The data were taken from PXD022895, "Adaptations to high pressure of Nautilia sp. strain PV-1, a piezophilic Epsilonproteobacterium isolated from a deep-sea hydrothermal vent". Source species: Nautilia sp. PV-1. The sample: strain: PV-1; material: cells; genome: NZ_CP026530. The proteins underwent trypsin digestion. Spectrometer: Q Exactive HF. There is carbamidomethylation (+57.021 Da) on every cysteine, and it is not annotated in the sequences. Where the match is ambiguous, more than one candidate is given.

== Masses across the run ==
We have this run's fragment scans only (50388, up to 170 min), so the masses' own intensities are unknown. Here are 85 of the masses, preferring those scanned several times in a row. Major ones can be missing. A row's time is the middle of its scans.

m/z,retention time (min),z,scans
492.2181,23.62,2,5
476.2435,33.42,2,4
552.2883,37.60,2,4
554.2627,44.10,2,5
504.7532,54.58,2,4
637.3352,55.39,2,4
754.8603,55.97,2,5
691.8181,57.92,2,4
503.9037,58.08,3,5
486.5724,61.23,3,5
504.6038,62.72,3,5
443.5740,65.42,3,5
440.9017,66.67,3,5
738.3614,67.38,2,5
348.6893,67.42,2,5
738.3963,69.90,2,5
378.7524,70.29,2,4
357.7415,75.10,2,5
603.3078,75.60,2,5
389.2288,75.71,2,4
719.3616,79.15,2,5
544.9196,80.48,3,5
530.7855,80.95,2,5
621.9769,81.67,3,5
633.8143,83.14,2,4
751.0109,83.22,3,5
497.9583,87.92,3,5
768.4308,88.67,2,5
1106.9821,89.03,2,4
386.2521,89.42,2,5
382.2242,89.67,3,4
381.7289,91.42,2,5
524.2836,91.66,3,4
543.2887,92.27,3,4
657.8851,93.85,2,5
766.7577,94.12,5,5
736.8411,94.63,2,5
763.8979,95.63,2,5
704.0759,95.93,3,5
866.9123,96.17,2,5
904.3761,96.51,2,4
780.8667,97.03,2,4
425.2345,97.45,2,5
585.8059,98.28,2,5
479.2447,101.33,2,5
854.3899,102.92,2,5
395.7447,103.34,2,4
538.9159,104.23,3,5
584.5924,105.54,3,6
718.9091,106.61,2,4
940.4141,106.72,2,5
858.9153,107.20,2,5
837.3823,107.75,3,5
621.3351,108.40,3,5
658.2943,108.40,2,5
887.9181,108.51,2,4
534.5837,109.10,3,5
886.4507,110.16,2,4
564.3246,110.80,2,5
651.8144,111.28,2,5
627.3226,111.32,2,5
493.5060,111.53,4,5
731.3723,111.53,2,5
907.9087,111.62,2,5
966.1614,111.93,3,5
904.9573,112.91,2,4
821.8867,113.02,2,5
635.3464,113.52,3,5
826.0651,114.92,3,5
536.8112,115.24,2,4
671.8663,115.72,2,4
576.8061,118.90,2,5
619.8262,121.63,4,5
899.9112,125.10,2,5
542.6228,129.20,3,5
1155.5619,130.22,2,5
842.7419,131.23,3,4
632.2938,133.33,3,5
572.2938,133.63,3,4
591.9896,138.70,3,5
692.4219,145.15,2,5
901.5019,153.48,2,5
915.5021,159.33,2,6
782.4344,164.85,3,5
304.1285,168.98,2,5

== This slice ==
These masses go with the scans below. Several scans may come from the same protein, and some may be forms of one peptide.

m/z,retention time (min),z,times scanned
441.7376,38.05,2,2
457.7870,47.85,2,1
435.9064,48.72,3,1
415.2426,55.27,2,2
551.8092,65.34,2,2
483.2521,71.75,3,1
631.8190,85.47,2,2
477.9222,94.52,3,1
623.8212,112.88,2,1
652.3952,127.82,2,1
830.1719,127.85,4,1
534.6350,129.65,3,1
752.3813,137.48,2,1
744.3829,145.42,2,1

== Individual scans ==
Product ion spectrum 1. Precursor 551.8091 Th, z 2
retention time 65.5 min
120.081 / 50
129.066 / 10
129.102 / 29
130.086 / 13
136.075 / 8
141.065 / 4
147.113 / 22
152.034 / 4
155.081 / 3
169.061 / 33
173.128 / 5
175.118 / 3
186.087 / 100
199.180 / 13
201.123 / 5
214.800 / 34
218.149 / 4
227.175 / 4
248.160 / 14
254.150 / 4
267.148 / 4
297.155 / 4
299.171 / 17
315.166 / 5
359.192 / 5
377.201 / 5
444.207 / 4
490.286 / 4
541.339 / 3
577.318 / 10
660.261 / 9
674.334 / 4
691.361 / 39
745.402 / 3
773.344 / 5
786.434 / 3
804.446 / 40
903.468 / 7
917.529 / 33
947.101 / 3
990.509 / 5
Peak assignments: 147.113 y1, 248.160 y2, 377.201 y3, 490.286 y4, 577.318 y5, 691.361 y6, 804.446 y7, 917.529 y8, 186.087 b2, 299.171 b3, 129.102 y1-18, 130.086 y1-17, 359.192 y3-18, 674.334 y6-17, 786.434 y7-18, 169.061 b2-17, 173.128 SL-28 internal, 199.180 II-28 internal, 201.123 SL internal, 227.175 II internal, 297.155 INS-18 internal, 315.166 INS internal, 444.207 NSLE internal
Candidate: GQIINSLETK
Match probability: 99%
Source protein: Lipoprotein (NAMH_0659, B9L8W4, Nautilia profundicola)

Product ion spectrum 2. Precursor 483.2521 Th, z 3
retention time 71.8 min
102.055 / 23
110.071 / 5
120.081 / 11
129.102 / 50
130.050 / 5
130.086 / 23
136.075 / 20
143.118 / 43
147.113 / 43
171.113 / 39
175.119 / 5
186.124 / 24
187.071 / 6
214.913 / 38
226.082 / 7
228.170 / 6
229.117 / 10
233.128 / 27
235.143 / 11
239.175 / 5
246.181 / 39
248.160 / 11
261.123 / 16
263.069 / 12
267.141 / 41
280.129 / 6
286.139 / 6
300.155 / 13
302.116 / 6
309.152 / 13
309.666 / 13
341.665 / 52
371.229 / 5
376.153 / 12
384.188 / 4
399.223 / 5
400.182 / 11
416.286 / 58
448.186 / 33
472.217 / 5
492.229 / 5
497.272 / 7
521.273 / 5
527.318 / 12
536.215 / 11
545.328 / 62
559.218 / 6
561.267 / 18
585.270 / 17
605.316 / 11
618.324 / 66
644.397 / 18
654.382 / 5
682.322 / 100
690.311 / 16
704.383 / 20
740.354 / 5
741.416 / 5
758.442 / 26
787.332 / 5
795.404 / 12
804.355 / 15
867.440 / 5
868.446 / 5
Peak assignments: 147.113 y1, 246.181 y2, 416.286 y4, 545.328 y5, 644.397 y6, 758.442 y7, 186.124 b2, 448.186 b4, 561.267 b5, 690.311 b6, 804.355 b7, 129.102 y1-18, 130.086 y1-17, 228.170 y2-18, 527.318 y5-18, 741.416 y7-17, 384.188 b4-64, 497.272 b5-64, 740.354 b7-64, 787.332 b7-17, 286.139 VEG internal, 300.155 EGI internal, 376.153 M(+15.99)DI internal, 399.223 VEGI internal, 400.182 NVEG internal, 102.055 imm E
Candidate: GKM(+15.99)DIENVEGIVK
Match probability: 99%
Source protein: Histidinol dehydrogenase (hisD, B9L9H7, Nautilia profundicola)

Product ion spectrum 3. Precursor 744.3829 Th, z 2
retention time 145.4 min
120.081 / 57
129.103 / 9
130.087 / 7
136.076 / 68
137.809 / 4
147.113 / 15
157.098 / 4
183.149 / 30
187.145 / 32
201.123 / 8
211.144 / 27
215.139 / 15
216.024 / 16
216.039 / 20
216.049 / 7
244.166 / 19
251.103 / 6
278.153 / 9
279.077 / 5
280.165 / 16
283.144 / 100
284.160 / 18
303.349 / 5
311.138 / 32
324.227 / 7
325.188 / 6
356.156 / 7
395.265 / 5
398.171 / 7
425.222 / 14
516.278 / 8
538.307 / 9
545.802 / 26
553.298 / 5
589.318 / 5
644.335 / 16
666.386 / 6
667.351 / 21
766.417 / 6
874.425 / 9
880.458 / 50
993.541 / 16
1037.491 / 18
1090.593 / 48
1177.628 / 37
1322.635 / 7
Peak assignments: 147.113 y1, 278.153 y2, 425.222 y3, 538.307 y4, 667.351 y5, 766.417 y6, 880.458 y7, 993.541 y8, 1090.593 y9, 545.802 y9(2+), 1177.628 y10, 589.318 y10(2+), 311.138 b2, 398.171 b3, 129.103 y1-18, 130.087 y1-17, 283.144 a2, 183.149 PL-28 internal, 211.144 PL internal, 251.103 YS internal, 325.188 PLN internal, 553.298 PLNVE internal, 666.386 PLNVEI internal, 120.081 imm F, 136.076 imm Y
Candidate: FYSPLNVEIFMK
Match probability: 99%
Source protein: Histidinol dehydrogenase (hisD, B9L9H7, Nautilia profundicola)
Another precursor seems to contribute: TLSIVPLLAGGGLYETGAGGSAPK (3+, m/z 743.74): 215.139 b2, 244.166 y2, 516.278 y6, 644.335 y8, 874.425 y10, 1037.491 y11

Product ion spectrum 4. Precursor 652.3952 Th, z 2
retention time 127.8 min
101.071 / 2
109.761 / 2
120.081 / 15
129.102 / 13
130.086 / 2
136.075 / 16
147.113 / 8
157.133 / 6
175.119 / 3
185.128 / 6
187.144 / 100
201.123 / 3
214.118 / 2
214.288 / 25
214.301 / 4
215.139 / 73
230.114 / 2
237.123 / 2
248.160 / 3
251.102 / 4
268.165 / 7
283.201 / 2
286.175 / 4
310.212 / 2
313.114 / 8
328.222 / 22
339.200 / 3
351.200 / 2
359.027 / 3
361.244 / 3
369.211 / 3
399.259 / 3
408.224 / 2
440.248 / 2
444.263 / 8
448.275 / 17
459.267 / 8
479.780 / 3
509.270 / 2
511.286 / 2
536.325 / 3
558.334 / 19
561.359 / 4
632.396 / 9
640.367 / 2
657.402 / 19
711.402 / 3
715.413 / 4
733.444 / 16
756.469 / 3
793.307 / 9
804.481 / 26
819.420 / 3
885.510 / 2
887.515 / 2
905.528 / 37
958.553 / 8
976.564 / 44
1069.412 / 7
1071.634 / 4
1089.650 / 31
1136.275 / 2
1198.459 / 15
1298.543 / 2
Peak assignments: 147.113 y1, 248.160 y2, 361.244 y3, 448.275 y4, 561.359 y5, 632.396 y6, 733.444 y7, 804.481 y8, 905.528 y9, 976.564 y10, 1089.650 y11, 215.139 b2, 328.222 b3, 399.259 b4, 129.102 y1-18, 130.086 y1-17, 887.515 y9-18, 444.263 y9-18(2+), 958.553 y10-18, 479.780 y10-18(2+), 1071.634 y11-18, 536.325 y11-18(2+), 310.212 b3-18, 187.144 a2, 157.133 LA-28 internal, 185.128 LA internal, 201.123 LS internal, 268.165 LAT-18 internal, 286.175 LAT internal
Candidate: TLLATATALSLTK
Match probability: 99%
Source protein: PhoH family protein (NAMH_0198, B9L7L5, Nautilia profundicola)

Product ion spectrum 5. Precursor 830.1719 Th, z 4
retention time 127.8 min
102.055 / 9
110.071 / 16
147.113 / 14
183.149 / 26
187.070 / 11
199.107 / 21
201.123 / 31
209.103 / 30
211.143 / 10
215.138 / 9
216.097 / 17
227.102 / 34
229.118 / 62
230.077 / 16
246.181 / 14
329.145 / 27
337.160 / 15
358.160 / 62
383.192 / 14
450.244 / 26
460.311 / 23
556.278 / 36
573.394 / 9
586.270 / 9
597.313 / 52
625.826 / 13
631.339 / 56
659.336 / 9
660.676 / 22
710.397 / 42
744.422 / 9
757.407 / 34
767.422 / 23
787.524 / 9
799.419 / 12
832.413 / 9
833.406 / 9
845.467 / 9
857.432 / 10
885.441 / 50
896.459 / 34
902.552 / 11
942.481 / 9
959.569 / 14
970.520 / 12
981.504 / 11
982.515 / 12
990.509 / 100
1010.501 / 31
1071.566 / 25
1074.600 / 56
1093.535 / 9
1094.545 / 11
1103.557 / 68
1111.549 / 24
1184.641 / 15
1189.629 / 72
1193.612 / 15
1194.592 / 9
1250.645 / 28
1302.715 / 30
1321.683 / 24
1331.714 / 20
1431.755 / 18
Peak assignments: 147.113 y1, 631.339 y7, 744.422 y8, 845.467 y9, 1193.612 y12, 1250.645 y13, 625.826 y13(2+), 1321.683 y14, 799.419 y16(2+), 885.441 y18(2+), 990.509 y20(2+), 660.676 y20(3+), 1103.557 y22(2+), 209.103 b2, 337.160 b4, 450.244 b5, 597.313 b6, 710.397 b7, 767.422 b8, 896.459 b9, 1010.501 b10, 1111.549 b11, 556.278 b11(2+), 201.123 y2-17, 981.504 y20-18(2+), 1093.535 b11-18, 183.149 PI-28 internal, 187.070 GE internal, 199.107 TP internal, 211.143 PI internal, 215.138 TL internal, 216.097 NT internal, 227.102 PE internal, 383.192 PIGD internal, 659.336 PIGDYI internal, 102.055 imm E, 110.071 imm H, 1094.545 b11-18 isotope
Candidate: HAGAIFLGENTPEPIGDYIAGPNHTLPTGGTAK as its M+1 isotope
Match probability: 99%
Source protein: Histidinol dehydrogenase (hisD, B9L9H7, Nautilia profundicola)

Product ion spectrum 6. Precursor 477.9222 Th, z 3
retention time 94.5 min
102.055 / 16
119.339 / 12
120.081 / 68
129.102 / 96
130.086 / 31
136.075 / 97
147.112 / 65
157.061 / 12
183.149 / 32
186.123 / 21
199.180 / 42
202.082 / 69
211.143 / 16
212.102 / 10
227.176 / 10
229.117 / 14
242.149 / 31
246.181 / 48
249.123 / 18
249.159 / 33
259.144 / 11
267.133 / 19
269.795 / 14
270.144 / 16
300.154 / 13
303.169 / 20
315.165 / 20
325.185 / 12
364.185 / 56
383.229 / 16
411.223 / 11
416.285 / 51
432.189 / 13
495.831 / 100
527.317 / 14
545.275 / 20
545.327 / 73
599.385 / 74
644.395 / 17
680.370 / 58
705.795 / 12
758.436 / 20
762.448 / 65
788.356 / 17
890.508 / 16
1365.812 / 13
Compared with scan 2, the neutral mass is about 15.99 Da lighter. Recurring here: that scan's b2, y1, y2, y4, y5, y6 and y7. Moved by the same mass: scan 2's b4 to 432.189, b5 to 545.275, b7 to 788.356.
Peak assignments: 147.112 y1, 246.181 y2, 416.285 y4, 545.327 y5, 644.395 y6, 758.436 y7, 186.123 b2, 432.189 b4, 545.275 b5, 788.356 b7, 129.102 y1-18, 130.086 y1-17, 527.317 y5-18, 300.154 EGI internal, 102.055 imm E
Candidate: GKMDIENVEGIVK
Match probability: 99%
Source protein: Histidinol dehydrogenase (hisD, B9L9H7, Nautilia profundicola)

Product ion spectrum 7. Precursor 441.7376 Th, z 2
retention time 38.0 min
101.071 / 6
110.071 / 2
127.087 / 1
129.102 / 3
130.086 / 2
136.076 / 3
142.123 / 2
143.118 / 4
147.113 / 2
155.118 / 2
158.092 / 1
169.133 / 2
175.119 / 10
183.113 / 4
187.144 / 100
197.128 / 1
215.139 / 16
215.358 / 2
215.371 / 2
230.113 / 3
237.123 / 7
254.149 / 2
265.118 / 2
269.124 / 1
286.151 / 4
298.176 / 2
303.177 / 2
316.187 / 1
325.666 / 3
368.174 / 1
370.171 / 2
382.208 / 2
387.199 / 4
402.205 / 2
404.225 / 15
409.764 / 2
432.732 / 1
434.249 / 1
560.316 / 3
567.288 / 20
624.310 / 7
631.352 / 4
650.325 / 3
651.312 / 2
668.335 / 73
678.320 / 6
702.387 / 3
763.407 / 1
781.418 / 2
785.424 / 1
Peak assignments: 175.119 y1, 303.177 y2, 404.225 y3, 567.288 y4, 668.335 y5, 781.418 y6, 215.139 b2, 316.187 b3, 158.092 y1-17, 286.151 y2-17, 387.199 y3-17, 650.325 y5-18, 651.312 y5-17, 325.666 y5-18(2+), 763.407 y6-18, 382.208 y6-18(2+), 197.128 b2-18, 298.176 b3-18, 187.144 a2, 432.732 precursor-18(2+), 230.113 TQ internal, 237.123 TY-28 internal, 265.118 TY internal, 101.071 imm Q, 136.076 imm Y
Candidate: TLTYTQR
Match probability: 99%
Source protein: Lipoprotein (NAMH_0659, B9L8W4, Nautilia profundicola)

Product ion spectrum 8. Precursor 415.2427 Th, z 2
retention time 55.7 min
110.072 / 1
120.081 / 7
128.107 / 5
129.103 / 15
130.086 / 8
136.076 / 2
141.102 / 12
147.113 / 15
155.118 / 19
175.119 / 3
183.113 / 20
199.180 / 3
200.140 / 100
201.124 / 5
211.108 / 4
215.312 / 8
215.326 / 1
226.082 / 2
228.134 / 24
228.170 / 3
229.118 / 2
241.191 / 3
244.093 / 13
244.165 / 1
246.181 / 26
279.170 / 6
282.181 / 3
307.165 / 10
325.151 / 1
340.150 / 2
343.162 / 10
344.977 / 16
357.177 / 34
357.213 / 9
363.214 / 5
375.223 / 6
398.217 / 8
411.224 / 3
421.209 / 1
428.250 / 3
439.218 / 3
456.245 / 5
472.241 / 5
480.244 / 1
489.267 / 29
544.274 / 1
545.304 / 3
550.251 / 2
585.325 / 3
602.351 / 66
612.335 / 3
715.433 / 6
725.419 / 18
Peak assignments: 147.113 y1, 246.181 y2, 375.223 y3, 489.267 y4, 602.351 y5, 715.433 y6, 228.134 b2, 129.103 y1-18, 130.086 y1-17, 228.170 y2-18, 357.213 y3-18, 472.241 y4-17, 585.325 y5-17, 211.108 b2-17, 200.140 a2, 201.124 EV-28 internal, 226.082 NE-18 internal, 229.118 EV internal, 244.093 NE internal, 325.151 NEV-18 internal, 343.162 NEV internal, 357.177 INE internal, 456.245 INEV internal
Candidate: NIINEVK
Match probability: 98%
Source protein: Histidinol dehydrogenase (hisD, B9L9H7, Nautilia profundicola)

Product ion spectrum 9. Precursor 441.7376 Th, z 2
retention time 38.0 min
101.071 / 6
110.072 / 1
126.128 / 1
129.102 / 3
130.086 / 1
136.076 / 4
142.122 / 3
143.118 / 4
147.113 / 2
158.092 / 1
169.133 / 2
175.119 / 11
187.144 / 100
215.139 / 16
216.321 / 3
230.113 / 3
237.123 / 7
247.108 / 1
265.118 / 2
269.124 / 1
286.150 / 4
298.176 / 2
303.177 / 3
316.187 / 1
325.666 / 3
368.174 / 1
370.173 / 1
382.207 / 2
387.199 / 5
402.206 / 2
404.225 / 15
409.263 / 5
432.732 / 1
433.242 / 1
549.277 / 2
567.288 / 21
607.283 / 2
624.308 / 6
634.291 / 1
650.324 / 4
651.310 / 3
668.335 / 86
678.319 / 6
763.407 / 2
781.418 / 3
The same precursor as scan 7 and at about the same time. Recurring here: scan 7's b2, b3, y1, y2, y3, y4, y5 and y6.
Peak assignments: 175.119 y1, 303.177 y2, 404.225 y3, 567.288 y4, 668.335 y5, 781.418 y6, 215.139 b2, 316.187 b3, 158.092 y1-17, 286.150 y2-17, 387.199 y3-17, 549.277 y4-18, 650.324 y5-18, 651.310 y5-17, 325.666 y5-18(2+), 763.407 y6-18, 382.207 y6-18(2+), 298.176 b3-18, 187.144 a2, 432.732 precursor-18(2+), 230.113 TQ internal, 237.123 TY-28 internal, 247.108 TY-18 internal, 265.118 TY internal, 101.071 imm Q, 136.076 imm Y
Candidate: TLTYTQR
Match probability: 99%
Source protein: Lipoprotein (NAMH_0659, B9L8W4, Nautilia profundicola)

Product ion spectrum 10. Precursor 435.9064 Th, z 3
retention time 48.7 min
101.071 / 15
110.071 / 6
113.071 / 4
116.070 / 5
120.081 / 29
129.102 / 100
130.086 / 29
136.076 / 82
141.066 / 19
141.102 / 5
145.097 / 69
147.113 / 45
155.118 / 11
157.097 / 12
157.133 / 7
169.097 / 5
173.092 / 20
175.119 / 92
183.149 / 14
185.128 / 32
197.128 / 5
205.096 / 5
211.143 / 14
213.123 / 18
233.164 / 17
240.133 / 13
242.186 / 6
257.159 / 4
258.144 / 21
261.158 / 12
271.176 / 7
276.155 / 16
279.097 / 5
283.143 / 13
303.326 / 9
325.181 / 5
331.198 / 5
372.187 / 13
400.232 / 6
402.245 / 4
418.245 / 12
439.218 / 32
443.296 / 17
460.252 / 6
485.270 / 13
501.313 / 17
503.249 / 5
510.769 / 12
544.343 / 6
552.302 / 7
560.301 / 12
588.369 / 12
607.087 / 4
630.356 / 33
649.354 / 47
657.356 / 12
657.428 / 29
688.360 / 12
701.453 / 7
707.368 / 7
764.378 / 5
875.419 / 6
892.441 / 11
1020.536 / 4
Peak assignments: 147.113 y1, 276.155 y2, 439.218 y3, 552.302 y4, 649.354 y5, 325.181 y5(2+), 764.378 y6, 892.441 y7, 1020.536 y8, 510.769 y8(2+), 173.092 b2, 657.356 b6, 129.102 y1-18, 130.086 y1-17, 258.144 y2-18, 875.419 y7-17, 145.097 a2, 372.187 KQD internal, 485.270 LKQD internal, 503.249 PLYE internal, 101.071 imm Q, 136.076 imm Y
Candidate: TALKQDPLYEK
Match probability: 99%
Source protein: Lipoprotein (NAMH_0659, B9L8W4, Nautilia profundicola)

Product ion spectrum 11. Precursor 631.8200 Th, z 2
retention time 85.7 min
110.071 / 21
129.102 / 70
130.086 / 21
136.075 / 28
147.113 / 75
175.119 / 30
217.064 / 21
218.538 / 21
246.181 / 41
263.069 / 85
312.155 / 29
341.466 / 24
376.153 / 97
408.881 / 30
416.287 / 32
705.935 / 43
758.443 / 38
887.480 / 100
Against scan 2, the neutral mass is about 185.11 Da lighter. Shared peaks include that scan's y1, y2, y4 and y7. Shifted by that mass: that scan's b4 to 263.069 (b2 here), b5 to 376.153 (b3 here).
Peak assignments: 147.113 y1, 246.181 y2, 416.287 y4, 758.443 y7, 887.480 y8, 263.069 b2, 376.153 b3, 129.102 y1-18, 130.086 y1-17, 312.155 b3-64
Candidate: M(+15.99)DIENVEGIVK
Match probability: 99%
Source protein: Histidinol dehydrogenase (hisD, B9L9H7, Nautilia profundicola)

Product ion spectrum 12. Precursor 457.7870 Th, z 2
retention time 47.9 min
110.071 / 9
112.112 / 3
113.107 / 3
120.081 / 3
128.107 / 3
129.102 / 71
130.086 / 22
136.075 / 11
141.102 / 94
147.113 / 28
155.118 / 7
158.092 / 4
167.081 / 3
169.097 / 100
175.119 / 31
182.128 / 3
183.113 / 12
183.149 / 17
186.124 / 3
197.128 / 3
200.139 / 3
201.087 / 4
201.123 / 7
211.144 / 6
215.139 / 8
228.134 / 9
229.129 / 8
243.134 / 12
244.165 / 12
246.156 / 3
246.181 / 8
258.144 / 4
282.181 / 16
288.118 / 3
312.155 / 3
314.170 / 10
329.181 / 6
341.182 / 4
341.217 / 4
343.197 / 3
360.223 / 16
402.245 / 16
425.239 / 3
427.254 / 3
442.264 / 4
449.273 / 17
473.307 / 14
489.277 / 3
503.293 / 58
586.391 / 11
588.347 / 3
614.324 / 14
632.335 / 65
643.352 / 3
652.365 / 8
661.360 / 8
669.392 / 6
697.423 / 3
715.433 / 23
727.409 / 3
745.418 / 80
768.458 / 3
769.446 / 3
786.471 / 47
Peak assignments: 147.113 y1, 246.181 y2, 360.223 y3, 473.307 y4, 715.433 y6, 786.471 y7, 200.139 b2, 442.264 b4, 669.392 b6, 768.458 b7, 129.102 y1-18, 130.086 y1-17, 343.197 y3-17, 697.423 y6-18, 769.446 y7-17, 182.128 b2-18, 183.113 b2-17, 425.239 b4-17, 652.365 b6-17, 449.273 precursor-17(2+), 314.170 ALE internal, 427.254 ALEL internal
Candidate: KALELNVK
Match probability: 65%

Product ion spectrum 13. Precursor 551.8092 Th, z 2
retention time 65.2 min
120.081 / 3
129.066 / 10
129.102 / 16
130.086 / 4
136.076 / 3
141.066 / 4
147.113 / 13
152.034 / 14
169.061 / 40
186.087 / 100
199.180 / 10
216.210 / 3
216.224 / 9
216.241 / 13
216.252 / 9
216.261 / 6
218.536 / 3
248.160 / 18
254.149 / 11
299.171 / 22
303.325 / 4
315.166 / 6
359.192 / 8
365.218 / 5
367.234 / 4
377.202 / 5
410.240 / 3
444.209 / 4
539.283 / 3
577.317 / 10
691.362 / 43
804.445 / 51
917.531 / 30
The same precursor as scan 1 and at about the same time. Shared peaks include that scan's b3, y1, y2, y3, y5, y6, y7 and y8.
Peak assignments: 147.113 y1, 248.160 y2, 377.202 y3, 577.317 y5, 691.362 y6, 804.445 y7, 917.531 y8, 186.087 b2, 299.171 b3, 129.102 y1-18, 130.086 y1-17, 359.192 y3-18, 169.061 b2-17, 315.166 INS internal, 444.209 NSLE internal
Candidate: GQIINSLETK
Match probability: 99%
Source protein: Lipoprotein (NAMH_0659, B9L8W4, Nautilia profundicola)

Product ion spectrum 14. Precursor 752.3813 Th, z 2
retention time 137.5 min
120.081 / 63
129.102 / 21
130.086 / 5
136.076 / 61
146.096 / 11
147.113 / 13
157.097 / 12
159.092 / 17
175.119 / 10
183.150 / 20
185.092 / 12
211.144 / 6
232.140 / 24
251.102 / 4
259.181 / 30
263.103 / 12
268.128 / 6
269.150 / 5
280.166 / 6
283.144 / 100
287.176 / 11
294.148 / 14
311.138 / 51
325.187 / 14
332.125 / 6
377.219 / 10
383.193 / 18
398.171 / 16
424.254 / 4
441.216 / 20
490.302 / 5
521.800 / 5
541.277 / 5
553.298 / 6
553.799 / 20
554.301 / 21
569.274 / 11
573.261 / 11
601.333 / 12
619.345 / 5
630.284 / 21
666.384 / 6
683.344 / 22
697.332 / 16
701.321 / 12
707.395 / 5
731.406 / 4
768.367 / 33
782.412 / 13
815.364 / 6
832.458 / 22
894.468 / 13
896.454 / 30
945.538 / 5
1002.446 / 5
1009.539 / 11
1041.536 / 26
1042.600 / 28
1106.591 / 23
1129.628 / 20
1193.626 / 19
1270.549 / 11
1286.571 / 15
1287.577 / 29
Against scan 3, the neutral mass is about 16.00 Da heavier. Shared peaks include that scan's b2, b3 and y1. Shifted by that mass: that scan's y2 to 294.148, y3 to 441.216, y4 to 554.301, y5 to 683.344, y6 to 782.412.
Peak assignments: 147.113 y1, 294.148 y2, 441.216 y3, 554.301 y4, 683.344 y5, 782.412 y6, 896.454 y7, 1009.539 y8, 1106.591 y9, 553.799 y9(2+), 1193.626 y10, 311.138 b2, 398.171 b3, 129.102 y1-18, 130.086 y1-17, 377.219 y3-64, 490.302 y4-64, 619.345 y5-64, 383.193 y6-17(2+), 832.458 y7-64, 945.538 y8-64, 521.800 y9-64(2+), 1129.628 y10-64, 283.144 a2, 157.097 SP-28 internal, 183.150 PL-28 internal, 185.092 SP internal, 211.144 PL internal, 251.102 YS internal, 325.187 PLN internal, 424.254 PLNV internal, 553.298 PLNVE internal, 666.384 PLNVEI internal, 120.081 imm F, 136.076 imm Y
Candidate: FYSPLNVEIFM(+15.99)K
Match probability: 99%
Source protein: Histidinol dehydrogenase (hisD, B9L9H7, Nautilia profundicola)

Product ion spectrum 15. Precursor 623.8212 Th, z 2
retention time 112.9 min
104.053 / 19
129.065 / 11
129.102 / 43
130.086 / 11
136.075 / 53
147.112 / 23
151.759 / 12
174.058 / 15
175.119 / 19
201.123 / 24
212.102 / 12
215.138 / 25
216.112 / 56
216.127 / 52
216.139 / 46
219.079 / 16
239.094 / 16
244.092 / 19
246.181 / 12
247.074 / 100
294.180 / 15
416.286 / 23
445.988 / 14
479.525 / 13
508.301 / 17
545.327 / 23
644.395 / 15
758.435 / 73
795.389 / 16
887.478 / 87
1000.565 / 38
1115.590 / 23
Compared with scan 11, this peptide measures about 16.00 Da lighter. Shared peaks include scan 11's y1, y2, y4, y7 and y8. Moved by the same mass: that scan's b2 to 247.074.
Peak assignments: 147.112 y1, 246.181 y2, 416.286 y4, 545.327 y5, 644.395 y6, 758.435 y7, 887.478 y8, 1000.565 y9, 1115.590 y10, 247.074 b2, 129.102 y1-18, 130.086 y1-17, 219.079 a2, 244.092 EN internal, 104.053 imm M
Candidate: MDIENVEGIVK
Match probability: 99%
Source protein: Histidinol dehydrogenase (hisD, B9L9H7, Nautilia profundicola)

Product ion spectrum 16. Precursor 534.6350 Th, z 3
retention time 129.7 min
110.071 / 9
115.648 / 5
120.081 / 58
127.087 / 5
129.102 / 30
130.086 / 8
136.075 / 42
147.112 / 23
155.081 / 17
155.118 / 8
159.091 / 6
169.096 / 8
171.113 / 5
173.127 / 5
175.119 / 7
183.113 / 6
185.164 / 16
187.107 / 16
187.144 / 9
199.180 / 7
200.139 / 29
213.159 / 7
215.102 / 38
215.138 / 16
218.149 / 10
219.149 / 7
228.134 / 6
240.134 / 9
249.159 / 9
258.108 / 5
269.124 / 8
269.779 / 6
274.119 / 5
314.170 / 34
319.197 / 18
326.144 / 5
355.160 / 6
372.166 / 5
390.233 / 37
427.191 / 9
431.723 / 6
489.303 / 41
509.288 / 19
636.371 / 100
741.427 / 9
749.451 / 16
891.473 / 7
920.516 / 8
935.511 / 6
Peak assignments: 147.112 y1, 218.149 y2, 319.197 y3, 390.233 y4, 489.303 y5, 636.371 y6, 749.451 y7, 920.516 y9, 509.288 y10(2+), 215.102 b2, 314.170 b3, 129.102 y1-18, 130.086 y1-17, 200.139 y2-18, 187.107 a2, 127.087 GP-28 internal, 155.081 GP internal, 171.113 VA internal, 185.164 VI-28 internal, 187.144 IT-28 internal, 213.159 VI internal, 215.138 IT internal, 228.134 NI internal, 269.124 PGN internal, 326.144 GPGN internal, 120.081 imm F
Candidate: VDVITGPGNIFVATAK
Match probability: 99%
Source protein: Histidinol dehydrogenase (hisD, B9L9H7, Nautilia profundicola)

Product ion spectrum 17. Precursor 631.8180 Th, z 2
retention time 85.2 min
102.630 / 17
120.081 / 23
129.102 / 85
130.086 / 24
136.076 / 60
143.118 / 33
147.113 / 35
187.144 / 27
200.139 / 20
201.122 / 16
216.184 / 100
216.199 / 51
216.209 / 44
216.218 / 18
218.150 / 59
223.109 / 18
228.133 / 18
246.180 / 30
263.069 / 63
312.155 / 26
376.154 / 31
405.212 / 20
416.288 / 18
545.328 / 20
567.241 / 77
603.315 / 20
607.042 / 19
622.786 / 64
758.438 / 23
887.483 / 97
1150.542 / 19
Same precursor as scan 11 and at about the same time. Shared peaks include scan 11's b2, b3, y1, y2, y4, y7 and y8.
Peak assignments: 147.113 y1, 246.180 y2, 416.288 y4, 545.328 y5, 758.438 y7, 887.483 y8, 263.069 b2, 376.154 b3, 129.102 y1-18, 130.086 y1-17, 312.155 b3-64
Candidate: M(+15.99)DIENVEGIVK
Match probability: 99%
Source protein: Histidinol dehydrogenase (hisD, B9L9H7, Nautilia profundicola)

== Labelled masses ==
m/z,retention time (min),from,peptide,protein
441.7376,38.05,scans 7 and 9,TLTYTQR,Lipoprotein (B9L8W4)
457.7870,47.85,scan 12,KALELNVK (uncertain),-
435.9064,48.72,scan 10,TALKQDPLYEK,Lipoprotein (B9L8W4)
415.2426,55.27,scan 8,NIINEVK,hisD
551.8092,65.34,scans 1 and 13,GQIINSLETK,Lipoprotein (B9L8W4)
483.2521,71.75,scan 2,GKM(+15.99)DIENVEGIVK,hisD
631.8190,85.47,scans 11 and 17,M(+15.99)DIENVEGIVK,hisD
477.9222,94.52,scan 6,GKMDIENVEGIVK,hisD
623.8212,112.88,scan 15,MDIENVEGIVK,hisD
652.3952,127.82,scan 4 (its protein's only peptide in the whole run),TLLATATALSLTK,PhoH family protein (B9L7L5) (rests on one peptide)
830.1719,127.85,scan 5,HAGAIFLGENTPEPIGDYIAGPNHTLPTGGTAK as its M+1 isotope,hisD
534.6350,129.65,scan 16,VDVITGPGNIFVATAK,hisD
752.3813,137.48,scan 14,FYSPLNVEIFM(+15.99)K,hisD
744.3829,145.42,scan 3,FYSPLNVEIFMK,hisD

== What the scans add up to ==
- Scans 1, 7, 9, 10 and 13: 3 peptides of Lipoprotein (NAMH_0659, B9L8W4, Nautilia profundicola). These scans cover residues 19-46 of its 146 residues.
- Scans 2, 3, 5, 6, 8, 11, 14, 15, 16 and 17: 6 peptides of Histidinol dehydrogenase (hisD, B9L9H7, Nautilia profundicola). These scans cover residues 22-41, 206-221 and 345-389 of its 429 residues.